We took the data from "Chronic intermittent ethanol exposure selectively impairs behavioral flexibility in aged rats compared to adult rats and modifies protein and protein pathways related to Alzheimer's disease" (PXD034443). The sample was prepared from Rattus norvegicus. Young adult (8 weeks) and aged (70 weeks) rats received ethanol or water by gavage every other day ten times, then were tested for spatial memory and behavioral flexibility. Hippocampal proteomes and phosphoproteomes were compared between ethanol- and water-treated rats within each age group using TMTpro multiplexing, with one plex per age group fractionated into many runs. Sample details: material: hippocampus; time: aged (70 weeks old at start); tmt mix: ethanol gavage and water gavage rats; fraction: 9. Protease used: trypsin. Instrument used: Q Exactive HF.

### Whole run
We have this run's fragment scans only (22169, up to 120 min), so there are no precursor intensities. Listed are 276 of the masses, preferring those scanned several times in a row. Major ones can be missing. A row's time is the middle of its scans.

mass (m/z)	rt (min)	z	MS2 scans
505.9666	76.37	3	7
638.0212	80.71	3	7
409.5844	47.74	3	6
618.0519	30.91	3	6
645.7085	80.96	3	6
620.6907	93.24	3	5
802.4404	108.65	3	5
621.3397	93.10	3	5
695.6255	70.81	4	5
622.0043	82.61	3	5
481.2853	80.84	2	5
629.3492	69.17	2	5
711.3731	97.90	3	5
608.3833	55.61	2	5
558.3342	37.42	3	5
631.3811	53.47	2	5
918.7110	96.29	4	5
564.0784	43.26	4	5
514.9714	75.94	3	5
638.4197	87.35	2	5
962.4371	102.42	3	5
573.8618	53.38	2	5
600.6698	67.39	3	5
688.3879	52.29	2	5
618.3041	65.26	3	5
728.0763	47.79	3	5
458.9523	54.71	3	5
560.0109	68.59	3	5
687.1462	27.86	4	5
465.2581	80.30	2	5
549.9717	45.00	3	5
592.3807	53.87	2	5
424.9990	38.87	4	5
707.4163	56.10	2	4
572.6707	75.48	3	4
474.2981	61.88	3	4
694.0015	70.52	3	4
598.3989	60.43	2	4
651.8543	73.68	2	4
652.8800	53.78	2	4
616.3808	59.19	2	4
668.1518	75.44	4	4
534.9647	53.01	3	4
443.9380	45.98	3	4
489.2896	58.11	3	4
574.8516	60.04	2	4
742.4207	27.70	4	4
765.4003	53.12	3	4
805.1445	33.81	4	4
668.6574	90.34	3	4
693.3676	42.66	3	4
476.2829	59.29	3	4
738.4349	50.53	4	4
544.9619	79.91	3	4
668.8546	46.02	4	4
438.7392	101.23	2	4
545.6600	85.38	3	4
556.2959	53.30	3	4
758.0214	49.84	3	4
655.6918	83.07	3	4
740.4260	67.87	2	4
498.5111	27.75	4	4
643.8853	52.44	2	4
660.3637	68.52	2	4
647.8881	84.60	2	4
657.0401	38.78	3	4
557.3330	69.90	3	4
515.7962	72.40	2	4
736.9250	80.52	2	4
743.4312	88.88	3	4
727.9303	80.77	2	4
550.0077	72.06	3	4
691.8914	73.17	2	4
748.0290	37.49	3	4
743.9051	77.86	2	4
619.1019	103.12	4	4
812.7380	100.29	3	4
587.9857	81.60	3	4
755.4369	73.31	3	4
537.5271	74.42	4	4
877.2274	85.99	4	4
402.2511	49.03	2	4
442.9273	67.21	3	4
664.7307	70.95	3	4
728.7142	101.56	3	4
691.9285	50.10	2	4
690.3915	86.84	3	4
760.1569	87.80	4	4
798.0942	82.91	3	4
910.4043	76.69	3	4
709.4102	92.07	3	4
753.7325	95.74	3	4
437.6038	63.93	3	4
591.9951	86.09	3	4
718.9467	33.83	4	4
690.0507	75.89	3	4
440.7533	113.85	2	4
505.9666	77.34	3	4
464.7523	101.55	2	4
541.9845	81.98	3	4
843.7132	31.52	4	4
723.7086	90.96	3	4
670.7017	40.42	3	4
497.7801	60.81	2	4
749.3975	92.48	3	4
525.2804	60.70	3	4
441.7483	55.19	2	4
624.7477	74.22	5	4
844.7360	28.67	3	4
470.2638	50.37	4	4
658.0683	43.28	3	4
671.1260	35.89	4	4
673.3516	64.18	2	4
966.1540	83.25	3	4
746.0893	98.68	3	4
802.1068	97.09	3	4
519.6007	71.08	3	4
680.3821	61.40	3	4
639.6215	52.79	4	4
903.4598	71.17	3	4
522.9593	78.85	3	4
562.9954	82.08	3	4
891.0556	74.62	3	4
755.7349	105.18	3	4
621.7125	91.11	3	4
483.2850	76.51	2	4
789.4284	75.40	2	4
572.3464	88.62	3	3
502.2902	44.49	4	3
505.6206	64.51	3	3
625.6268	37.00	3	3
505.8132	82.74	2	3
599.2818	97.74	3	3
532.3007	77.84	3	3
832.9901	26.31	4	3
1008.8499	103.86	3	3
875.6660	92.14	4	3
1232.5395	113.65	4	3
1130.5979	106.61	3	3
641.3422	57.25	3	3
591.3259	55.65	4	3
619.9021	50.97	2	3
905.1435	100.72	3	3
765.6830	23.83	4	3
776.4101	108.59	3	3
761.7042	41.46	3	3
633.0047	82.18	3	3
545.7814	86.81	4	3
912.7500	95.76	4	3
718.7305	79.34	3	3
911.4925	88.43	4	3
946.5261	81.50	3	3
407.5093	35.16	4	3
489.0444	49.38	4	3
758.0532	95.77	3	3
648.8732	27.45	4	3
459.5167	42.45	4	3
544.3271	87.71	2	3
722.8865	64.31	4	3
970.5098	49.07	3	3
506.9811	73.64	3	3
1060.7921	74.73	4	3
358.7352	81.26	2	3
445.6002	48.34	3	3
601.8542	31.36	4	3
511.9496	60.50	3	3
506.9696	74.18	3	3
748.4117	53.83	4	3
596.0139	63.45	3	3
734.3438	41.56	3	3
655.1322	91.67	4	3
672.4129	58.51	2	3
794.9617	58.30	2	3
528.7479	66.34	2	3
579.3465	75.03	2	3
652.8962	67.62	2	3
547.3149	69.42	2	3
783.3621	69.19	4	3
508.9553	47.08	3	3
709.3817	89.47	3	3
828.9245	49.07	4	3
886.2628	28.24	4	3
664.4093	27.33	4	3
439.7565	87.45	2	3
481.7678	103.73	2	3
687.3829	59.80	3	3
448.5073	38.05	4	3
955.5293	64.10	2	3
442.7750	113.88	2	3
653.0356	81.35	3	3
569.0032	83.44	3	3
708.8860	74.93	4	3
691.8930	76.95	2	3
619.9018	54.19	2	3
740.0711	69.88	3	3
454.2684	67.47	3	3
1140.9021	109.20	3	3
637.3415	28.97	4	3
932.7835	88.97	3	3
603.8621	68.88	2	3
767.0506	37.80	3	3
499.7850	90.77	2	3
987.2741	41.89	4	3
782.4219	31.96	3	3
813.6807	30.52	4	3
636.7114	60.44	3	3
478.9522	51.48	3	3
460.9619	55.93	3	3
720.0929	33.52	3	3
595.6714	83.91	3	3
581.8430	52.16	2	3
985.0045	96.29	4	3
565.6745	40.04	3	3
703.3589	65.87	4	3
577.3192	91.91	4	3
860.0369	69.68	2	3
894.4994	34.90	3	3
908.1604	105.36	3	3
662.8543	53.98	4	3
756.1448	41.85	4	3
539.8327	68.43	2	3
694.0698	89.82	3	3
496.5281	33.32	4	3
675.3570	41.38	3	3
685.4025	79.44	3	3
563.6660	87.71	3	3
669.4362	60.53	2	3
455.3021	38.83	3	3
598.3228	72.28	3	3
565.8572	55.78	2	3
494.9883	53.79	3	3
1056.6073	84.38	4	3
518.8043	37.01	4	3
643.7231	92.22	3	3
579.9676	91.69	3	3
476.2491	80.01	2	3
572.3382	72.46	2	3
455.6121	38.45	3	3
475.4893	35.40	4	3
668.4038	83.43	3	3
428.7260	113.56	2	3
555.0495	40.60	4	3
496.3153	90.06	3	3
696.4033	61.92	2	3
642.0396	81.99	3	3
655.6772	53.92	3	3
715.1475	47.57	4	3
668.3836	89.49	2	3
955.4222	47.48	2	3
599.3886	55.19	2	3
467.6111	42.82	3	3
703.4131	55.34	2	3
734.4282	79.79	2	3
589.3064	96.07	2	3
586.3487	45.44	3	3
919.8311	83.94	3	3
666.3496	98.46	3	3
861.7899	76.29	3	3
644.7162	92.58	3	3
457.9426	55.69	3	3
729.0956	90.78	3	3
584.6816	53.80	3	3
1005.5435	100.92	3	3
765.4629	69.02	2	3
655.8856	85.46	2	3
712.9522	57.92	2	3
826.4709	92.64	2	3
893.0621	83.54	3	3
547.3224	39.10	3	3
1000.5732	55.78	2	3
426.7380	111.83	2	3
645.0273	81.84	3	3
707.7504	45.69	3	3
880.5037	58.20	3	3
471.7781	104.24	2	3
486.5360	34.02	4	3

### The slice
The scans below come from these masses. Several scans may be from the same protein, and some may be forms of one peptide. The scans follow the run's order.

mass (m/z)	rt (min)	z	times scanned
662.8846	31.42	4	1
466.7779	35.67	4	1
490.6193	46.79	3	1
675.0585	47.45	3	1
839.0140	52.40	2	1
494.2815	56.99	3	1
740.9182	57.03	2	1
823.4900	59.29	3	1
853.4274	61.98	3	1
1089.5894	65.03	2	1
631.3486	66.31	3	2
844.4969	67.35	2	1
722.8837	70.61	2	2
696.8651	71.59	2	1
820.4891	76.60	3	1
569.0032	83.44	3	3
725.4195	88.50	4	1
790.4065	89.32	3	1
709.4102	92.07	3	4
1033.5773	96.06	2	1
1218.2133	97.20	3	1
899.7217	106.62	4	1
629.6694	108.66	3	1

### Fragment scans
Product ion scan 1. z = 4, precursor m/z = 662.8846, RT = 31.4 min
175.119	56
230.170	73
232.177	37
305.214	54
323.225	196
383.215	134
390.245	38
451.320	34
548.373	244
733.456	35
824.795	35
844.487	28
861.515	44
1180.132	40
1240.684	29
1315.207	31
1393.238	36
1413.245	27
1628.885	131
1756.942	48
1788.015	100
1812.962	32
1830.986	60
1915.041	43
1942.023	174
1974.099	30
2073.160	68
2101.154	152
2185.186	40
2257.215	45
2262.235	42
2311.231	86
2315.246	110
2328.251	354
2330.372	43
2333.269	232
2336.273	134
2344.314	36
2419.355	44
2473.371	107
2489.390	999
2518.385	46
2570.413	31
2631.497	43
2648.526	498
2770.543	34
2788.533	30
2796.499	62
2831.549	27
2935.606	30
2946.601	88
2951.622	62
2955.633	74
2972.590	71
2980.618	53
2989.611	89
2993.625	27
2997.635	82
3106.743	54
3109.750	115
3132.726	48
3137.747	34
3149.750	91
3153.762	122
ID: (tmtpro)-MK(tmtpro)NEEK(tmtpro)DQGQPK(tmtpro) (0.90)
Source protein: cAMP-dependent protein kinase inhibitor beta (Pkib, P27775)
Peak labels:
cleaved tag 305.21
y(1)+ 451.32
y(2)+ 548.37
y(4)+ 733.46
y(5)-NH3+ 844.49
y(5)+ 861.52
b(5)+ 1240.68
b(7)+ 1788.02
a(10)+ 2073.16
b(10)+ 2101.15
parent+ 2648.53

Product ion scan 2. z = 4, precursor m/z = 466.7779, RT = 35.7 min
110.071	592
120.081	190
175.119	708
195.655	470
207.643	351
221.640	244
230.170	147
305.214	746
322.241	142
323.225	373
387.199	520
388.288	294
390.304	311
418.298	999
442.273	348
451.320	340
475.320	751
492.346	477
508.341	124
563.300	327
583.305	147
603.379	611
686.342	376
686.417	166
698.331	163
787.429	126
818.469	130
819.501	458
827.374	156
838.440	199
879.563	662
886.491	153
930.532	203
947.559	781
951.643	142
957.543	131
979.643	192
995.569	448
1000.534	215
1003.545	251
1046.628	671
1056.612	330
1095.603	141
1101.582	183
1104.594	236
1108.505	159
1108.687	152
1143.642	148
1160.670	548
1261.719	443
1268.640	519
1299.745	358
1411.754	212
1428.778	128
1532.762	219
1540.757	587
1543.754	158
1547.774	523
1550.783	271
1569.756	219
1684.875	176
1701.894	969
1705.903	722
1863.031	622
ID: (tmtpro)-IGQTNVQK(tmtpro)PDR (0.99)
Source protein: Oxysterol-binding protein (Osbpl6, A6HMH4)
Peak labels:
y(1)+ 175.12
cleaved tag 305.21
y(3)+ 387.20
a(1)+ 390.30
b(1)+ 418.30
b(2)+ 475.32
b(3)+ 603.38
b(4)-H2O+ 686.42
b(5)+ 818.47
y(4)+ 819.50
y(5)-NH3+ 930.53
y(5)+ 947.56
y(6)+ 1046.63
y(7)-NH3+ 1143.64
y(7)+ 1160.67
y(8)+ 1261.72
y(10)-H2O+ 1428.78

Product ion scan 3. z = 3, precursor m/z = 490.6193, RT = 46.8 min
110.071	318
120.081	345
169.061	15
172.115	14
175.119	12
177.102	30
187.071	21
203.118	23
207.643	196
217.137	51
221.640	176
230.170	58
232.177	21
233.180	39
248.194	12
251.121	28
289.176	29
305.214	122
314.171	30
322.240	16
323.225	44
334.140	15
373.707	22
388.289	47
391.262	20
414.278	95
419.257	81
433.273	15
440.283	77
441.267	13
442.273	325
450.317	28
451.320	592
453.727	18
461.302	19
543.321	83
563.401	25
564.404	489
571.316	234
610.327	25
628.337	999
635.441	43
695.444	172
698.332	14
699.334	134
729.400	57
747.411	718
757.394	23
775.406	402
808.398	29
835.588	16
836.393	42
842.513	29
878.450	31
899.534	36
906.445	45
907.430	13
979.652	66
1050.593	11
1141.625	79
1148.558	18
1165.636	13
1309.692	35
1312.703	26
ID: (tmtpro)-HEGFMLK(tmtpro) (0.99)
Source protein: Oxysterol-binding protein (Osbpl6, A6HMH4)
Peak labels:
immonium H 110.07
immonium F 120.08
int. EG-H2O 169.06
int. EG 187.07
b(1)++ 221.64
cleaved tag 305.21
int. EGF 334.14
a(1)+ 414.28
b(1)+ 442.27
y(1)+ 451.32
b(5)++ 453.73
a(2)+ 543.32
y(2)+ 564.40
b(2)+ 571.32
b(3)-H2O+ 610.33
b(3)+ 628.34
y(3)+ 695.44
a(4)+ 747.41
b(4)-H2O+ 757.39
b(4)+ 775.41
y(4)+ 842.51
a(5)+ 878.45
y(5)+ 899.53
b(5)+ 906.45

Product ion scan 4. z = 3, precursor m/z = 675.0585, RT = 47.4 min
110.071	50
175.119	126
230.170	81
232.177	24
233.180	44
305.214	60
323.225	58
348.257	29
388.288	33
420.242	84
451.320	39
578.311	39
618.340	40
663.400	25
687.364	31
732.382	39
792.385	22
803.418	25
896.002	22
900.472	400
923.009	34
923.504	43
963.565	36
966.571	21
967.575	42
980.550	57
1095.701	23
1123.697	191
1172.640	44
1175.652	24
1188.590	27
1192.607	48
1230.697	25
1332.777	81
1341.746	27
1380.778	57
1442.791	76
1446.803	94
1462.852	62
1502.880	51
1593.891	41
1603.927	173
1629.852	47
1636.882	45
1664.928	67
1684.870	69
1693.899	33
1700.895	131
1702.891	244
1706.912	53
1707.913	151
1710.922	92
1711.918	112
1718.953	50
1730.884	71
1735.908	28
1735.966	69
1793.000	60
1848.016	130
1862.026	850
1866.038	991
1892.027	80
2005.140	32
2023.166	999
ID: (tmtpro)-DTGIK(tmtpro)PANGMAAIR (0.99)
Source protein: Solute carrier family 15 member 2 (Slc15a2, Q63424)
Peak labels:
y(1)+ 175.12
cleaved tag 305.21
b(1)+ 420.24
b(3)+ 578.31
y(6)+ 618.34
y(7)+ 732.38
y(8)+ 803.42
y(9)+ 900.47
a(5)+ 1095.70
b(5)+ 1123.70
y(10)+ 1332.78
b(9)+ 1462.85
y(12)+ 1502.88
b(10)+ 1593.89
y(13)+ 1603.93
b(11)+ 1664.93
b(12)-NH3+ 1718.95
b(12)+ 1735.97
parent+ 2023.17

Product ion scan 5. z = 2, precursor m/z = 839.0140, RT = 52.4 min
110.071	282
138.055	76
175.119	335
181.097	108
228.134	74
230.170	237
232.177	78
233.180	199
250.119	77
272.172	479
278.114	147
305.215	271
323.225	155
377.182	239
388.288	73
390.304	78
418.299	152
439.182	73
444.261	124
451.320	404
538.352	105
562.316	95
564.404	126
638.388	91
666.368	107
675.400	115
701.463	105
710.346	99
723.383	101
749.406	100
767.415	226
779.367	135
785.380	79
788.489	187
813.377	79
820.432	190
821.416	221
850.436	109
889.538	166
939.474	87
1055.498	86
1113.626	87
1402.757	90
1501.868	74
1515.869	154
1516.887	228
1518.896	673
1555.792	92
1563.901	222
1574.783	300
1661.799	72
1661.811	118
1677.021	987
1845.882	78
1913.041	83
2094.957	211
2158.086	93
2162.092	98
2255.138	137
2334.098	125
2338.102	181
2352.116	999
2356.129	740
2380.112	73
ID: (tmtpro)-EQLLTSHLK(tmtpro) (0.90)
Source protein: Ro60, Y RNA binding protein (Ro60, A0ABK0LK12)
Peak labels:
immonium H 110.07
cleaved tag 305.22
y(1)+ 451.32
b(2)+ 562.32
y(2)+ 564.40
b(3)+ 675.40
y(3)+ 701.46
b(4)+ 788.49
b(5)+ 889.54
b(7)+ 1113.63
parent+ 1677.02

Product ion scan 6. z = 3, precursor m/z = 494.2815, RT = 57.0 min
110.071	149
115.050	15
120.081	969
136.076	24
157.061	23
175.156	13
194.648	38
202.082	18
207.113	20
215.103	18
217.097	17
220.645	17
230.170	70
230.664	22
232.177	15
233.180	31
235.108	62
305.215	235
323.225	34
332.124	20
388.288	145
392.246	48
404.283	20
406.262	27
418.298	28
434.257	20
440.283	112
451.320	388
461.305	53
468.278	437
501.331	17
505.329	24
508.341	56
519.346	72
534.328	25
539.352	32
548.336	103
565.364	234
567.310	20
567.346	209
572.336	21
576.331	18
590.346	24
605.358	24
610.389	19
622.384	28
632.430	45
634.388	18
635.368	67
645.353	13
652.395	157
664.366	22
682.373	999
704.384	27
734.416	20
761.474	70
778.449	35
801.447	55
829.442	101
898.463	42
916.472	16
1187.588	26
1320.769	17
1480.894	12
ID: (tmtpro)-YVDFSNK(tmtpro) (0.99)
Source protein: Angiotensin-converting enzyme (Ace, P47820)
Peak labels:
immonium F 120.08
immonium Y 136.08
int. SN 202.08
int. FS-CO 207.11
int. VD 215.10
int. FS-H2O 217.10
int. FS 235.11
cleaved tag 305.22
a(1)+ 440.28
y(1)+ 451.32
b(1)+ 468.28
a(2)+ 539.35
y(2)-NH3+ 548.34
y(2)+ 565.36
b(2)+ 567.35
y(3)-H2O+ 634.39
y(3)-NH3+ 635.37
y(3)+ 652.40
b(3)-H2O+ 664.37
b(3)+ 682.37
a(4)+ 801.45
b(4)+ 829.44
b(5)-H2O+ 898.46
b(5)+ 916.47

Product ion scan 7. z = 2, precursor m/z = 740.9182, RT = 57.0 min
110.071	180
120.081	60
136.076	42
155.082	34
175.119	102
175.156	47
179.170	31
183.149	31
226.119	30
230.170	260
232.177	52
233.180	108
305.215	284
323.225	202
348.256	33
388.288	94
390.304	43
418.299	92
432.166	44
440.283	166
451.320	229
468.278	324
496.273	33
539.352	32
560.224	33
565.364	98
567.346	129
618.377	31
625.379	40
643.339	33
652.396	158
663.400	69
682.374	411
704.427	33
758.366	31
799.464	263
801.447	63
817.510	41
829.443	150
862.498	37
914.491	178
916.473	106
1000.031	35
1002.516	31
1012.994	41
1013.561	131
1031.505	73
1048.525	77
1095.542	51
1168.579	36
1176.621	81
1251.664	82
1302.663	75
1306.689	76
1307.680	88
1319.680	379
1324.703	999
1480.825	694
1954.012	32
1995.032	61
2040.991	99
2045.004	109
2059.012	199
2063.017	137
Same neutral mass as scan 6, at another charge and at about the same time. Recurring here: that scan's b(1)+, b(2)+, b(3)+, b(4)+, b(5)+, y(1)+, y(2)+ and y(3)+.
ID: (tmtpro)-YVDFSNK(tmtpro) (0.99)
Source protein: Angiotensin-converting enzyme (Ace, P47820)
Peak labels:
immonium F 120.08
immonium Y 136.08
cleaved tag 305.22
a(1)+ 440.28
y(1)+ 451.32
b(1)+ 468.28
a(2)+ 539.35
y(2)+ 565.36
b(2)+ 567.35
y(3)+ 652.40
b(3)+ 682.37
y(4)+ 799.46
a(4)+ 801.45
b(4)+ 829.44
y(5)+ 914.49
b(5)+ 916.47
y(6)+ 1013.56
parent+ 1480.83

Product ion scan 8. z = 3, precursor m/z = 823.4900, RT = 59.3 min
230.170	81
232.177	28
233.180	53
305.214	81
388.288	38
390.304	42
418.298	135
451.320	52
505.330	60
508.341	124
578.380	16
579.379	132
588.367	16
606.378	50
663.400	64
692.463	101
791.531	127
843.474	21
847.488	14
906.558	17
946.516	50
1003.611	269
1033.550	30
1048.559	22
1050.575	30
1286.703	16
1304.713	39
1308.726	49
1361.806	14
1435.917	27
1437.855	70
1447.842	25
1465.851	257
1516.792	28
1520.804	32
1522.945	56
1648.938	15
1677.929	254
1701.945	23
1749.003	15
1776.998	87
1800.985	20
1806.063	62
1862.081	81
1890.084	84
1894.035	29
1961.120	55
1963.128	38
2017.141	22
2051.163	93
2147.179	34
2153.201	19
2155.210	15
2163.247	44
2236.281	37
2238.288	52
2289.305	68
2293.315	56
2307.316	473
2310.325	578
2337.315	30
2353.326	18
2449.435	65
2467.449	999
ID: (tmtpro)-LSTGPGESK(tmtpro)PDVLAGK(tmtpro) (0.99)
Source protein: E3 ubiquitin-protein ligase HACE1 (Hace1, D3ZBM7)
Peak labels:
cleaved tag 305.21
a(1)+ 390.30
b(1)+ 418.30
y(1)+ 451.32
b(2)+ 505.33
y(2)+ 508.34
a(3)+ 578.38
y(3)+ 579.38
b(3)-H2O+ 588.37
b(3)+ 606.38
b(4)+ 663.40
y(4)+ 692.46
y(5)+ 791.53
y(6)+ 906.56
b(7)+ 946.52
y(7)+ 1003.61
b(8)+ 1033.55
y(8)+ 1435.92
a(9)+ 1437.86
b(9)-H2O+ 1447.84
b(9)+ 1465.85
y(9)+ 1522.95
b(11)+ 1677.93
a(12)+ 1749.00
b(12)+ 1777.00
y(12)+ 1806.06
a(13)+ 1862.08
b(13)+ 1890.08
b(14)+ 1961.12
y(15)+ 2051.16

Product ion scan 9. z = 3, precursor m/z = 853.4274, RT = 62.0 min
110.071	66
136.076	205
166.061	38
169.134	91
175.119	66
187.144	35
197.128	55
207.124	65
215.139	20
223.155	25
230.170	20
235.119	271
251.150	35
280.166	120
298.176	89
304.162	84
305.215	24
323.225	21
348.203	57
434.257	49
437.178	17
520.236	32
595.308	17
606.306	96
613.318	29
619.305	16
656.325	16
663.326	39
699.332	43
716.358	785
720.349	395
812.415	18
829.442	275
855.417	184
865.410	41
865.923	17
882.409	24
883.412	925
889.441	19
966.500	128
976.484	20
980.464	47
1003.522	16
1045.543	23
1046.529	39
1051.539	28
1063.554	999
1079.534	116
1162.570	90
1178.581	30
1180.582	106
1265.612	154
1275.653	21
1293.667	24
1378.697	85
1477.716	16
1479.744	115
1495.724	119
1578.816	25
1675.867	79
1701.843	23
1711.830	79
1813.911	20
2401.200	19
ID: (tmtpro)-EGDGGYPVTISDPHLPVSEER (0.99)
Source protein: Rho guanine nucleotide exchange factor 12 (Arhgef12, Q5BMA6)
Peak labels:
immonium H 110.07
immonium Y 136.08
int. PV-CO 169.13
y(1)+ 175.12
int. TI-CO 187.14
int. PV 197.13
int. PH-CO 207.12
int. TI 215.14
int. HL-CO 223.16
int. PH 235.12
int. HL 251.15
int. PVT-H2O 280.17
int. PVT 298.18
y(2)+ 304.16
cleaved tag 305.22
int. PHL 348.20
b(1)+ 434.26
int. SDPH 437.18
y(4)+ 520.24
b(3)+ 606.31
int. PVTISD 613.32
y(5)+ 619.31
b(4)+ 663.33
y(6)-NH3+ 699.33
y(6)+ 716.36
b(5)+ 720.35
y(7)-NH3+ 812.42
y(7)+ 829.44
a(6)+ 855.42
b(6)+ 883.41
y(8)+ 966.50
b(7)+ 980.46
y(9)-H2O+ 1045.54
y(9)-NH3+ 1046.53
a(8)+ 1051.54
y(9)+ 1063.55
b(8)+ 1079.53
b(9)-H2O+ 1162.57
y(10)+ 1178.58
b(9)+ 1180.58
y(11)+ 1265.61
b(10)-H2O+ 1275.65
b(10)+ 1293.67
y(12)+ 1378.70
b(12)-H2O+ 1477.72
y(13)+ 1479.74
b(12)+ 1495.72
y(14)+ 1578.82
y(15)+ 1675.87
b(14)-H2O+ 1711.83

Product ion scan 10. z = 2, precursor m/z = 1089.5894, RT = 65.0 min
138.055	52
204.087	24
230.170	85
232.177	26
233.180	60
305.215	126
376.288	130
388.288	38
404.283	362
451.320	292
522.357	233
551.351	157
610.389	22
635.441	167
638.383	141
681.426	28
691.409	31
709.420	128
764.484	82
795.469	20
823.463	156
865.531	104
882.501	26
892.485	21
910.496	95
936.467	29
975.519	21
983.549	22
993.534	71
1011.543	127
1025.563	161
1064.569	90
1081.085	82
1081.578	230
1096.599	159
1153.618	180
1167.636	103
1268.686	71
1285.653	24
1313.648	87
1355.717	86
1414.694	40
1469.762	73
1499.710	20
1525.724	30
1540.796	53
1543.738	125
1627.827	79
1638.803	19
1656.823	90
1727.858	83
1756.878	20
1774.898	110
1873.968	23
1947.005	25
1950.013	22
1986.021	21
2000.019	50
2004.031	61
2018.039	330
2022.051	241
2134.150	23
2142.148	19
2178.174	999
ID: (tmtpro)-VFSANSTAAC(cam)TELAK(tmtpro) (0.99)
Source protein: Phosphoribosyl pyrophosphate synthase-associated protein 1 (Prpsap1, Q63468)
Peak labels:
cleaved tag 305.22
a(1)+ 376.29
b(1)+ 404.28
y(1)+ 451.32
y(2)+ 522.36
b(2)+ 551.35
a(3)+ 610.39
y(3)+ 635.44
b(3)+ 638.38
a(4)+ 681.43
b(4)-H2O+ 691.41
b(4)+ 709.42
y(4)+ 764.48
a(5)+ 795.47
b(5)+ 823.46
y(5)+ 865.53
a(6)+ 882.50
b(6)-H2O+ 892.49
b(6)+ 910.50
a(7)+ 983.55
b(7)-H2O+ 993.53
b(7)+ 1011.54
y(6)+ 1025.56
b(8)-H2O+ 1064.57
parent-NH3++ 1081.09
y(7)+ 1096.60
b(9)+ 1153.62
y(8)+ 1167.64
y(9)+ 1268.69
a(10)+ 1285.65
b(10)+ 1313.65
y(10)+ 1355.72
b(11)+ 1414.69
y(11)+ 1469.76
b(12)-H2O+ 1525.72
y(12)+ 1540.80
b(12)+ 1543.74
y(13)+ 1627.83
b(13)-H2O+ 1638.80
b(13)+ 1656.82
b(14)+ 1727.86
y(14)-H2O+ 1756.88
y(14)+ 1774.90
parent+ 2178.17

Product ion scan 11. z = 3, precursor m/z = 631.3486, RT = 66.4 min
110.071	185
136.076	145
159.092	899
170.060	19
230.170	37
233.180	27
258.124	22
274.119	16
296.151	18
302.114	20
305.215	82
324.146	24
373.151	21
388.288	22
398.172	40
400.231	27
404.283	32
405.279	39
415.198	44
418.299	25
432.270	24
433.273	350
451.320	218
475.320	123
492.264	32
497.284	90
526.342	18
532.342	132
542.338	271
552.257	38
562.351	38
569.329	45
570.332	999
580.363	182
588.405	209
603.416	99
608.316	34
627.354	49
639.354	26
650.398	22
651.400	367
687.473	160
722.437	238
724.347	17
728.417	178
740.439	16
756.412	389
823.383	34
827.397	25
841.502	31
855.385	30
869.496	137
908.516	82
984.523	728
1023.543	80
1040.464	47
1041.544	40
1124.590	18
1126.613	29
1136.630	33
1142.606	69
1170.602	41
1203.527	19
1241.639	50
ID: (tmtpro)-QHWLDWAAEK(tmtpro) (0.99)
Source protein: Solute carrier family 15 member 2 (Slc15a2, Q63424)
Peak labels:
immonium H 110.07
immonium W 159.09
int. WA 258.12
int. DW-CO 274.12
int. HW-CO 296.15
int. DW 302.11
cleaved tag 305.22
int. HW 324.15
int. DWA 373.15
a(1)+ 405.28
int. WLD 415.20
b(1)+ 433.27
y(1)+ 451.32
a(2)+ 542.34
int. HWLD 552.26
y(2)-H2O+ 562.35
b(2)+ 570.33
y(2)+ 580.36
y(3)+ 651.40
y(4)+ 722.44
a(3)+ 728.42
b(3)+ 756.41
a(4)+ 841.50
b(4)+ 869.50
y(5)+ 908.52
b(5)+ 984.52
y(6)+ 1023.54
y(7)+ 1136.63
a(6)+ 1142.61
b(6)+ 1170.60
b(7)+ 1241.64

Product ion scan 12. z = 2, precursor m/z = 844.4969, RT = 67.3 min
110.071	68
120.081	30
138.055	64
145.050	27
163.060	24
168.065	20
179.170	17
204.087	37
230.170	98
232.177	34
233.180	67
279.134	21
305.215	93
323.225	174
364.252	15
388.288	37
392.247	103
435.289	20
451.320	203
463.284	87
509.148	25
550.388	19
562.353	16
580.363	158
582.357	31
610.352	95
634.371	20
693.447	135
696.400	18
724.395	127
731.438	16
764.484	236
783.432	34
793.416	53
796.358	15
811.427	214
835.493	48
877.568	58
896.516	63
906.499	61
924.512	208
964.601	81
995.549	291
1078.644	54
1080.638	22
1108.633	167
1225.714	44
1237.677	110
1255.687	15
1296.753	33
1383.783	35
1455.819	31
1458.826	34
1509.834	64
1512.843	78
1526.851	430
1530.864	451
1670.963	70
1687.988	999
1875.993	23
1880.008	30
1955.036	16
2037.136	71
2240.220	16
ID: (tmtpro)-SAFNSIAIEK(tmtpro) (0.99)
Source protein: Oxysterol-binding protein (Osbpl6, A6HMH4)
Peak labels:
immonium F 120.08
cleaved tag 305.22
a(1)+ 364.25
b(1)+ 392.25
a(2)+ 435.29
y(1)+ 451.32
b(2)+ 463.28
y(2)-H2O+ 562.35
y(2)+ 580.36
a(3)+ 582.36
b(3)+ 610.35
y(3)+ 693.45
a(4)+ 696.40
b(4)+ 724.40
y(4)+ 764.48
a(5)+ 783.43
b(5)-H2O+ 793.42
b(5)+ 811.43
parent-H2O++ 835.49
y(5)+ 877.57
a(6)+ 896.52
b(6)-H2O+ 906.50
b(6)+ 924.51
y(6)+ 964.60
b(7)+ 995.55
y(7)+ 1078.64
a(8)+ 1080.64
b(8)+ 1108.63
y(8)+ 1225.71
b(9)+ 1237.68
y(9)+ 1296.75
parent+ 1687.99

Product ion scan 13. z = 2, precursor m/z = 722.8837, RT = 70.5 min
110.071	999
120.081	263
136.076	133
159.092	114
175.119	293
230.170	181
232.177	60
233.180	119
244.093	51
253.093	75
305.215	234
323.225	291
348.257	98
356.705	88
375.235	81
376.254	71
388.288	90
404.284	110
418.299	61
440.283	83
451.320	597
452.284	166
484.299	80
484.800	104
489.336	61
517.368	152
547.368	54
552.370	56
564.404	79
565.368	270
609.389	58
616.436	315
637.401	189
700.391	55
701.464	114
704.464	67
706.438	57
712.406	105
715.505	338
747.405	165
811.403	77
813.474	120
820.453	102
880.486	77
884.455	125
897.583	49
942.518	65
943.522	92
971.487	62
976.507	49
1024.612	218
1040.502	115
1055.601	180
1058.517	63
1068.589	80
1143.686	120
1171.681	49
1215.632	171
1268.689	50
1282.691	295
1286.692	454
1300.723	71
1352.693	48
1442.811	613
ID: none found

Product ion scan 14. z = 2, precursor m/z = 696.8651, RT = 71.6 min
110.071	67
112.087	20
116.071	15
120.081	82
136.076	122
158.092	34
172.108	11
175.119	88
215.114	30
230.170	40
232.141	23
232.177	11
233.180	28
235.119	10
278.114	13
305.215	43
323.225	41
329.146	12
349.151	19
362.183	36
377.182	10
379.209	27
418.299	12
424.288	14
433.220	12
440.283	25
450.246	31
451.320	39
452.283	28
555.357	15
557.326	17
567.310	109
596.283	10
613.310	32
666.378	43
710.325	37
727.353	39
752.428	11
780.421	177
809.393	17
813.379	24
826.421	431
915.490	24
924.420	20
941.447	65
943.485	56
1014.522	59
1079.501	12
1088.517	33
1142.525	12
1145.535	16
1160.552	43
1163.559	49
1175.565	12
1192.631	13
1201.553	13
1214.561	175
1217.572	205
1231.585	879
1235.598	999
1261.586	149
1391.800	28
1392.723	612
ID: (tmtpro)-FDVNYAFGR (0.99)
Source protein: E3 ubiquitin-protein ligase HACE1 (Hace1, D3ZBM7)
Peak labels:
immonium R-NH3 112.09
immonium F 120.08
immonium Y 136.08
y(1)-NH3+ 158.09
y(1)+ 175.12
y(2)-NH3+ 215.11
y(2)+ 232.14
cleaved tag 305.22
int. DVN 329.15
int. NYA 349.15
y(3)-NH3+ 362.18
int. VNY 377.18
y(3)+ 379.21
a(1)+ 424.29
y(4)-NH3+ 433.22
y(4)+ 450.25
b(1)+ 452.28
b(2)+ 567.31
y(5)-NH3+ 596.28
y(5)+ 613.31
b(3)+ 666.38
y(6)-NH3+ 710.33
y(6)+ 727.35
a(4)+ 752.43
b(4)+ 780.42
y(7)-NH3+ 809.39
y(7)+ 826.42
a(5)+ 915.49
y(8)-NH3+ 924.42
y(8)+ 941.45
b(5)+ 943.49
b(6)+ 1014.52
parent+ 1392.72

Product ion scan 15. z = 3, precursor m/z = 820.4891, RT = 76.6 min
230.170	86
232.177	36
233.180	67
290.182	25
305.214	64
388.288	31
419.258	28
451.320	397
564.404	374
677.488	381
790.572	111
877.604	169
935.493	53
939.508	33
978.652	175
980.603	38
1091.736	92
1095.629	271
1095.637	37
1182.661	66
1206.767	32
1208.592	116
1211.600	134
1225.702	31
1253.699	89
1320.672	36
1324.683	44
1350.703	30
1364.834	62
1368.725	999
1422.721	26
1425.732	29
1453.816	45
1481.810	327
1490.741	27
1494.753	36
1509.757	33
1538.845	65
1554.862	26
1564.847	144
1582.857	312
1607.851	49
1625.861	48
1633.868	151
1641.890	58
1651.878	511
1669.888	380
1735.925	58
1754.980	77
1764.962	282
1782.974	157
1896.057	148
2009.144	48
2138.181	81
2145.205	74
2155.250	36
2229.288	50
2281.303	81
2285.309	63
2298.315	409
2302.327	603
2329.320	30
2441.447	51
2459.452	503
ID: (tmtpro)-NK(tmtpro)EDSADITSILLK(tmtpro) (0.99)
Source protein: E3 ubiquitin-protein ligase HACE1 (Hace1, D3ZBM7)
Peak labels:
cleaved tag 305.21
b(1)+ 419.26
y(1)+ 451.32
y(2)+ 564.40
y(3)+ 677.49
y(4)+ 790.57
y(5)+ 877.60
y(6)+ 978.65
b(3)+ 980.60
y(7)+ 1091.74
b(4)+ 1095.63
b(5)+ 1182.66
y(8)+ 1206.77
a(6)+ 1225.70
b(6)+ 1253.70
b(7)-H2O+ 1350.70
y(10)+ 1364.83
b(7)+ 1368.73
a(8)+ 1453.82
b(8)+ 1481.81
a(9)+ 1554.86
b(9)-H2O+ 1564.85
b(9)+ 1582.86
a(10)+ 1641.89
b(10)-H2O+ 1651.88
b(10)+ 1669.89
a(11)+ 1754.98
b(11)-H2O+ 1764.96
b(11)+ 1782.97
b(12)+ 1896.06
b(13)+ 2009.14
parent+ 2459.45

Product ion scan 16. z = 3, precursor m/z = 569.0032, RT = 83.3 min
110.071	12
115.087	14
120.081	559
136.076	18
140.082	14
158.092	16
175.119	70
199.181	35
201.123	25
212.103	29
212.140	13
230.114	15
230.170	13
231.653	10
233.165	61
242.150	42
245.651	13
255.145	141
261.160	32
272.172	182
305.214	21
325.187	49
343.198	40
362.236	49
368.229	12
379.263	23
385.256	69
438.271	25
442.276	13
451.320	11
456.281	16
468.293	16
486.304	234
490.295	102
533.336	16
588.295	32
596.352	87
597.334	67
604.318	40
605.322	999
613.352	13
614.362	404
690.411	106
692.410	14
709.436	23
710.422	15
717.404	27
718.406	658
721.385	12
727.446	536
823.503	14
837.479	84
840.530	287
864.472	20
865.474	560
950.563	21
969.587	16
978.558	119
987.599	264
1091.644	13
ID: (tmtpro)-GQDIFIIQTIPR (0.99)
Source protein: Phosphoribosyl pyrophosphate synthase-associated protein 1 (Prpsap1, Q63468)
Peak labels:
immonium F 120.08
y(1)-NH3+ 158.09
y(1)+ 175.12
int. QT-H2O 212.10
int. QT 230.11
int. IF-CO 233.17
int. IQ 242.15
y(2)-NH3+ 255.15
int. IF 261.16
y(2)+ 272.17
cleaved tag 305.21
int. IQT-H2O 325.19
int. IQT 343.20
b(1)+ 362.24
y(3)-NH3+ 368.23
y(3)+ 385.26
int. IIQT 456.28
y(4)-H2O+ 468.29
y(4)+ 486.30
b(2)+ 490.30
b(3)-NH3+ 588.30
y(5)-H2O+ 596.35
y(5)-NH3+ 597.33
b(3)+ 605.32
y(5)+ 614.36
a(4)+ 690.41
y(6)-H2O+ 709.44
y(6)-NH3+ 710.42
b(4)+ 718.41
y(6)+ 727.45
y(7)-NH3+ 823.50
a(5)+ 837.48
y(7)+ 840.53
b(5)+ 865.47
a(6)+ 950.56
y(8)-H2O+ 969.59
b(6)+ 978.56
y(8)+ 987.60
b(7)+ 1091.64

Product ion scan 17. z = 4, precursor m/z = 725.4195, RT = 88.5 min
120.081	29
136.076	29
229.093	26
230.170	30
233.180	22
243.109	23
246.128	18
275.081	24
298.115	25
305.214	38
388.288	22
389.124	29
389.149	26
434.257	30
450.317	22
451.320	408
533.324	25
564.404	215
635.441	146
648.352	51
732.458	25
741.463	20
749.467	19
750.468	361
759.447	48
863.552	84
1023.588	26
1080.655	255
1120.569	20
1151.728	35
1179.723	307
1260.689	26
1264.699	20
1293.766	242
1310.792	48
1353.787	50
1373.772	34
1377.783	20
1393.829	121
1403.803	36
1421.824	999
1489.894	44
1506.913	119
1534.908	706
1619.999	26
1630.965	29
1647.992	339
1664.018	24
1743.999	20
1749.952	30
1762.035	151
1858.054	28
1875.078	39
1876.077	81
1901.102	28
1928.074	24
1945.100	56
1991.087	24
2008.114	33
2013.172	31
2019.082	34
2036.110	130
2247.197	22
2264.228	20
ID: (tmtpro)-EVDK(tmtpro)VNQIINNC(cam)IDALK(tmtpro) (0.99)
Source protein: RCG59981 (Elfn2, A6HSL8)
Peak labels:
int. NN 229.09
int. NQ 243.11
int. NC(cam) 275.08
cleaved tag 305.21
int. NNC(cam) 389.12
int. C(cam)ID 389.15
b(1)+ 434.26
y(1)+ 451.32
b(2)+ 533.32
y(2)+ 564.40
y(3)+ 635.44
b(3)+ 648.35
y(4)-H2O+ 732.46
y(4)+ 750.47
b(8)-NH3++ 759.45
y(5)+ 863.55
y(6)+ 1023.59
b(4)+ 1080.66
a(5)+ 1151.73
b(5)+ 1179.72
b(6)+ 1293.77
a(7)+ 1393.83
b(7)-H2O+ 1403.80
b(7)+ 1421.82
a(8)+ 1506.91
b(8)+ 1534.91
a(9)+ 1620.00
b(9)-NH3+ 1630.97
b(9)+ 1647.99
b(10)+ 1762.04
b(11)-H2O+ 1858.05
b(11)+ 1876.08
a(12)+ 2008.11
b(12)-NH3+ 2019.08
b(12)+ 2036.11
b(14)-NH3+ 2247.20
b(14)+ 2264.23

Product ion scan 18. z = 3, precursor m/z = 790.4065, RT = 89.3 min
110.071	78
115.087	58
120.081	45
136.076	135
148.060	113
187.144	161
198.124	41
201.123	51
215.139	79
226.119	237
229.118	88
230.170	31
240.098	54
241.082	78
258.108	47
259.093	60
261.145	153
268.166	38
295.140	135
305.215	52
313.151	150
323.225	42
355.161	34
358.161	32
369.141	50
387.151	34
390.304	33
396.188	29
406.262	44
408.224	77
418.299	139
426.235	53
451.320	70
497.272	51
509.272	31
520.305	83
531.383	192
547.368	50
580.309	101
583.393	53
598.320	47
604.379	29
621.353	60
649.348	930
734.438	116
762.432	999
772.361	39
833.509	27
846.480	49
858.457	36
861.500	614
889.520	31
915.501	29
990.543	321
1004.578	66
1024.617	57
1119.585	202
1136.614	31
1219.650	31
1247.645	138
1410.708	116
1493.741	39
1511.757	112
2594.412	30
ID: (tmtpro)-TNEIVEEQYTPQSLATLE (0.99)
Source protein: Secretogranin-2 (Scg2, P10362)
Peak labels:
immonium Y 136.08
y(1)+ 148.06
int. TL-CO 187.14
int. PQ-CO 198.12
int. SL 201.12
int. TL 215.14
int. PQ 226.12
int. VE 229.12
int. EQ-H2O 240.10
int. EE-H2O 241.08
int. EQ 258.11
int. EE 259.09
y(2)+ 261.15
int. PQS-H2O 295.14
cleaved tag 305.22
int. PQS 313.15
int. VEE 358.16
int. EEQ-H2O 369.14
int. EEQ 387.15
b(1)+ 406.26
int. PQSL 426.24
int. PQSLA 497.27
b(2)+ 520.31
int. PQSLAT 598.32
a(3)+ 621.35
b(3)+ 649.35
a(4)+ 734.44
b(4)+ 762.43
a(5)+ 833.51
y(8)+ 858.46
b(5)+ 861.50
b(6)+ 990.54
b(7)+ 1119.59
a(8)+ 1219.65
b(8)+ 1247.65
b(9)+ 1410.71
b(10)-H2O+ 1493.74
b(10)+ 1511.76

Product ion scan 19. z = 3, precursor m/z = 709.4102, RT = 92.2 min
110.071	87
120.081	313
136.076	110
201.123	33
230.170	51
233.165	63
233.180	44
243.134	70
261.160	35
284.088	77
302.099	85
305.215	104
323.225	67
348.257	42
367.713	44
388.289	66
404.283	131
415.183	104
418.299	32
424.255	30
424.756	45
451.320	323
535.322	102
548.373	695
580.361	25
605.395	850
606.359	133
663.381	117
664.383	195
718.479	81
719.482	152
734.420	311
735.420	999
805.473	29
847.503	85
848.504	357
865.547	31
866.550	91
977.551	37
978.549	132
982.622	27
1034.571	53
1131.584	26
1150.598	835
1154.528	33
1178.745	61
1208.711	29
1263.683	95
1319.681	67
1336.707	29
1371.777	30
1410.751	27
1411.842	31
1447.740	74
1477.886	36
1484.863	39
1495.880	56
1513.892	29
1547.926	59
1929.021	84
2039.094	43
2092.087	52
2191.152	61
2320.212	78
ID: (tmtpro)-VMAGALEGDIFIGPK(tmtpro) (0.50) or (tmtpro)-VMAGALEGDLFIGPK(tmtpro) (0.50)
I/L variants: identical fragment masses.
Source protein: Alpha-centractin (Actr1a, P85515)
Peak labels, assuming the first:
immonium F 120.08
int. IF-CO 233.17
int. LE 243.13
int. IF 261.16
int. EGD-H2O 284.09
int. EGD 302.10
cleaved tag 305.22
b(1)+ 404.28
int. LEGD 415.18
y(1)+ 451.32
b(2)+ 535.32
y(2)+ 548.37
y(3)+ 605.40
b(3)+ 606.36
b(4)+ 663.38
y(4)+ 718.48
b(5)+ 734.42
b(6)+ 847.50
y(5)+ 865.55

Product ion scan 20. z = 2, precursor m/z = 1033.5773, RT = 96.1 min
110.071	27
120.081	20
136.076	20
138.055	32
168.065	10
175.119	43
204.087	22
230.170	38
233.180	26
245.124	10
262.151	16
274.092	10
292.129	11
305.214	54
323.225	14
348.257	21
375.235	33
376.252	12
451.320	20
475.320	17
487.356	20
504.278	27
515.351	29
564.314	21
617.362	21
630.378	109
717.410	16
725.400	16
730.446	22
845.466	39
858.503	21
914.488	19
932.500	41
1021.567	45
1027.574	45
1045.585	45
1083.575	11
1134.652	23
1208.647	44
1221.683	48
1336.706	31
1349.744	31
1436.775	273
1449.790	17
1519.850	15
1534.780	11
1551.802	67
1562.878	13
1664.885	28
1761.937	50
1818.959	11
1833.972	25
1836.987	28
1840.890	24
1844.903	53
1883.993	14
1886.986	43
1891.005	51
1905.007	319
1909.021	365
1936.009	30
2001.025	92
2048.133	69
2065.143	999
ID: (tmtpro)-PLDSQSIYQLIEISR (0.99)
Source protein: Secretogranin-2 (Scg2, P10362)
Peak labels:
immonium Y 136.08
y(1)+ 175.12
y(2)-NH3+ 245.12
y(2)+ 262.15
cleaved tag 305.21
y(3)+ 375.24
a(2)+ 487.36
y(4)+ 504.28
b(2)+ 515.35
y(5)+ 617.36
b(3)+ 630.38
b(4)+ 717.41
y(6)+ 730.45
b(5)+ 845.47
y(7)+ 858.50
b(6)-H2O+ 914.49
b(6)+ 932.50
y(8)+ 1021.57
b(7)-H2O+ 1027.57
b(7)+ 1045.59
y(9)+ 1134.65
b(8)+ 1208.65
y(10)+ 1221.68
b(9)+ 1336.71
y(11)+ 1349.74
y(12)+ 1436.78
b(10)+ 1449.79
y(13)-NH3+ 1534.78
y(13)+ 1551.80
b(11)+ 1562.88
y(14)+ 1664.89

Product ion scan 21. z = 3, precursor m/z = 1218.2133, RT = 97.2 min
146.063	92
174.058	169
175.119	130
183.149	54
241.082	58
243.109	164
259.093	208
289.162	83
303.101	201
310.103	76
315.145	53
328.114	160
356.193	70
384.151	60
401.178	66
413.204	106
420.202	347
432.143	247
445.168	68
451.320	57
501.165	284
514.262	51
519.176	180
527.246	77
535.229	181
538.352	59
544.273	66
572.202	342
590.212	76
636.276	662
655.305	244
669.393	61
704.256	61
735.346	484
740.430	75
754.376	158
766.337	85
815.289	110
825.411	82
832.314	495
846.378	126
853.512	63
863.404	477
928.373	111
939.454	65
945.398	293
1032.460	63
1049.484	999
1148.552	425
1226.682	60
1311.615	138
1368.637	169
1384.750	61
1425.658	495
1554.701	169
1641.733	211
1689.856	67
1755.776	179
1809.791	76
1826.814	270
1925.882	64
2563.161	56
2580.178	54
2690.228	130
ID: (ac)-MEESANQLQPLSDNQVANSEGGYVWQVTDMNR (0.99)
Source protein: Ro60, Y RNA binding protein (Ro60, A0ABK0LK12)
Peak labels:
a(1)+ 146.06
b(1)+ 174.06
y(1)+ 175.12
int. EE-H2O 241.08
int. NQ 243.11
int. EE 259.09
y(2)+ 289.16
b(2)+ 303.10
int. WQ 315.15
int. NQL 356.19
int. SANQ 401.18
int. PLSD 413.20
y(3)+ 420.20
b(3)+ 432.14
int. SDNQ 445.17
b(4)-H2O+ 501.17
b(4)+ 519.18
int. PLSDN 527.25
y(4)+ 535.23
b(5)-H2O+ 572.20
b(5)+ 590.21
y(5)+ 636.28
int. PLSDNQ 655.31
b(6)+ 704.26
y(6)+ 735.35
b(7)-NH3+ 815.29
b(7)+ 832.31
y(7)-NH3+ 846.38
y(7)+ 863.40
b(8)-NH3+ 928.37
b(8)+ 945.40
y(8)-NH3+ 1032.46
y(8)+ 1049.48
y(9)+ 1148.55
y(10)+ 1311.62
y(11)+ 1368.64
y(12)+ 1425.66
y(13)+ 1554.70
y(14)+ 1641.73
y(15)+ 1755.78
b(16)-NH3+ 1809.79
b(16)+ 1826.81
y(17)+ 1925.88
y(23)-NH3+ 2563.16
y(23)+ 2580.18
y(24)-H2O+ 2690.23

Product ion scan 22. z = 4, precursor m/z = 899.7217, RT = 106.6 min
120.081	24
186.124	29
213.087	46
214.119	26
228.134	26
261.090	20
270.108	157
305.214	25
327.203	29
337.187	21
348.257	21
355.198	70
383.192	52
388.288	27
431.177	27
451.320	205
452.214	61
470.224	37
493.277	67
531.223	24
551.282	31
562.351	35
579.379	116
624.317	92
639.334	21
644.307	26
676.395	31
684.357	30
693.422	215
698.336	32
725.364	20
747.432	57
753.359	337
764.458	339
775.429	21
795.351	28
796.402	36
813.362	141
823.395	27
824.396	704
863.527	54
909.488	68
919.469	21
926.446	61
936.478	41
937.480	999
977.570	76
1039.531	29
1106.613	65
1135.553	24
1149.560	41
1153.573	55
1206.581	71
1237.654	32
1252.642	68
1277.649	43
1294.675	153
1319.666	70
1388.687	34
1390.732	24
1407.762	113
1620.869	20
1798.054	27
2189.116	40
ID: (tmtpro)-GMMEALPDGLSVEDILNVLGMENVANQK(tmtpro) (0.99)
Source protein: Secretogranin-2 (Scg2, P10362)
Peak labels:
int. NV-CO 186.12
int. PD 213.09
int. NV 214.12
int. LN 228.13
int. ME 261.09
int. PDG 270.11
cleaved tag 305.21
int. LNV 327.20
int. LPDG 383.19
int. SVED 431.18
y(1)+ 451.32
int. PDGLS 470.22
b(2)+ 493.28
y(2)-NH3+ 562.35
y(2)+ 579.38
b(3)+ 624.32
y(9)-NH3++ 639.33
y(3)-NH3+ 676.40
y(3)+ 693.42
a(4)+ 725.36
y(4)-NH3+ 747.43
b(4)+ 753.36
y(4)+ 764.46
a(5)+ 796.40
b(5)+ 824.40
y(5)+ 863.53
a(6)+ 909.49
b(6)-H2O+ 919.47
b(6)+ 937.48
y(6)+ 977.57
y(7)+ 1106.61
b(8)+ 1149.56
b(9)+ 1206.58
y(8)+ 1237.65
y(9)-NH3+ 1277.65
y(9)+ 1294.68
b(10)+ 1319.67
b(11)-H2O+ 1388.69
y(10)-NH3+ 1390.73
y(10)+ 1407.76
y(12)+ 1620.87
b(18)+ 2189.12

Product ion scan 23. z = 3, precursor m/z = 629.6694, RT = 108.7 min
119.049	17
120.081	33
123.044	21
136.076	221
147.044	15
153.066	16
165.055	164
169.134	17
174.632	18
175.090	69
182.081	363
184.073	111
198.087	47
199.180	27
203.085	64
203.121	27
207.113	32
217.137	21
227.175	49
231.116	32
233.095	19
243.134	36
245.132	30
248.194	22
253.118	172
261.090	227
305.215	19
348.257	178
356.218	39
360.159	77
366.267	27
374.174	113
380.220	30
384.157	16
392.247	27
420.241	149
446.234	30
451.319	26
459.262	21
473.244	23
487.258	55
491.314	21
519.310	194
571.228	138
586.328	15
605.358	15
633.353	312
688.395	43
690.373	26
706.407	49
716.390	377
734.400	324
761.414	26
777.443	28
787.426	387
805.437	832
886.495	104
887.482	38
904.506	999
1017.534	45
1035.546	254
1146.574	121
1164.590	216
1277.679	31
ID: (tmtpro)-DVNTAVMELLIMAY (0.99)
Source protein: Phosphoribosyl pyrophosphate synthase-associated protein 1 (Prpsap1, Q63468)
Peak labels:
immonium Y 136.08
int. MA-CO 175.09
y(1)+ 182.08
int. LL-CO 199.18
int. MA 203.09
int. VM-CO 203.12
int. IM-CO 217.14
int. LL 227.18
int. VM 231.12
int. ME-CO 233.10
int. EL 243.13
int. IM 245.13
y(2)+ 253.12
int. ME 261.09
cleaved tag 305.22
int. ELL 356.22
int. VME 360.16
int. MEL 374.17
y(3)+ 384.16
a(1)+ 392.25
b(1)+ 420.24
int. VMEL 473.24
int. MELL 487.26
a(2)+ 491.31
b(2)+ 519.31
a(3)+ 605.36
b(3)+ 633.35
a(4)+ 706.41
b(4)-H2O+ 716.39
b(4)+ 734.40
a(5)+ 777.44
b(5)-H2O+ 787.43
b(5)+ 805.44
b(6)-H2O+ 886.50
b(6)-NH3+ 887.48
b(6)+ 904.51
b(7)-H2O+ 1017.53
b(7)+ 1035.55
b(8)-H2O+ 1146.57
b(8)+ 1164.59
b(9)+ 1277.68

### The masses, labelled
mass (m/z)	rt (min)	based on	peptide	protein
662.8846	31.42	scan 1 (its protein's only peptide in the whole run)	(tmtpro)-MK(tmtpro)NEEK(tmtpro)DQGQPK(tmtpro)	Pkib (rests on one peptide)
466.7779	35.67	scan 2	(tmtpro)-IGQTNVQK(tmtpro)PDR	Osbpl6
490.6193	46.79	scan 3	(tmtpro)-HEGFMLK(tmtpro)	Osbpl6
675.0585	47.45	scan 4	(tmtpro)-DTGIK(tmtpro)PANGMAAIR	Slc15a2
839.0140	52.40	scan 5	(tmtpro)-EQLLTSHLK(tmtpro)	Ro60
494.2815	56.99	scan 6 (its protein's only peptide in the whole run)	(tmtpro)-YVDFSNK(tmtpro)	Ace (rests on one peptide)
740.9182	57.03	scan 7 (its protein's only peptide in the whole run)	(tmtpro)-YVDFSNK(tmtpro)	Ace (rests on one peptide)
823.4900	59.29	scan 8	(tmtpro)-LSTGPGESK(tmtpro)PDVLAGK(tmtpro)	Hace1
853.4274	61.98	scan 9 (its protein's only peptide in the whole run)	(tmtpro)-EGDGGYPVTISDPHLPVSEER	Arhgef12 (rests on one peptide)
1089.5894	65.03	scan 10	(tmtpro)-VFSANSTAAC(cam)TELAK(tmtpro)	Prpsap1
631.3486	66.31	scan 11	(tmtpro)-QHWLDWAAEK(tmtpro)	Slc15a2
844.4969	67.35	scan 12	(tmtpro)-SAFNSIAIEK(tmtpro)	Osbpl6
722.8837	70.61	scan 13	unassigned	-
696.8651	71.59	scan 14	(tmtpro)-FDVNYAFGR	Hace1
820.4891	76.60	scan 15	(tmtpro)-NK(tmtpro)EDSADITSILLK(tmtpro)	Hace1
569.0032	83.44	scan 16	(tmtpro)-GQDIFIIQTIPR	Prpsap1
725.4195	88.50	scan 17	(tmtpro)-EVDK(tmtpro)VNQIINNC(cam)IDALK(tmtpro)	Elfn2
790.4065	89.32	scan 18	(tmtpro)-TNEIVEEQYTPQSLATLE	Scg2
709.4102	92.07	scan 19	(tmtpro)-VMAGALEGDIFIGPK(tmtpro) (I or L uncertain)	Actr1a
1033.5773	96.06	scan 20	(tmtpro)-PLDSQSIYQLIEISR	Scg2
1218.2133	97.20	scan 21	(ac)-MEESANQLQPLSDNQVANSEGGYVWQVTDMNR	Ro60
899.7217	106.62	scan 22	(tmtpro)-GMMEALPDGLSVEDILNVLGMENVANQK(tmtpro)	Scg2
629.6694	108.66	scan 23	(tmtpro)-DVNTAVMELLIMAY	Prpsap1

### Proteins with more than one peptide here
- Scans 2, 3 and 12: 3 peptides of Oxysterol-binding protein (Osbpl6, A6HMH4). These scans cover residues 78-95 and 391-400 of its 984 residues.
- Scans 4 and 11: 2 peptides of Solute carrier family 15 member 2 (Slc15a2, Q63424). These scans cover residues 278-287 and 505-518 of its 729 residues.
- Scans 5 and 21: 2 peptides of Ro60, Y RNA binding protein (Ro60, A0ABK0LK12). These scans cover residues 22-53 and 277-285 of its 559 residues.
- Scans 8, 14 and 15: 3 peptides of E3 ubiquitin-protein ligase HACE1 (Hace1, D3ZBM7). These scans cover residues 55-63, 381-394 and 419-434 of its 909 residues.
- Scans 10, 16 and 23: 3 peptides of Phosphoribosyl pyrophosphate synthase-associated protein 1 (Prpsap1, Q63468). These scans cover residues 10-24 and 57-82 of its 356 residues.
- Scans 18, 20 and 22: 3 peptides of Secretogranin-2 (Scg2, P10362). These scans cover residues 184-201, 344-358 and 424-451 of its 619 residues.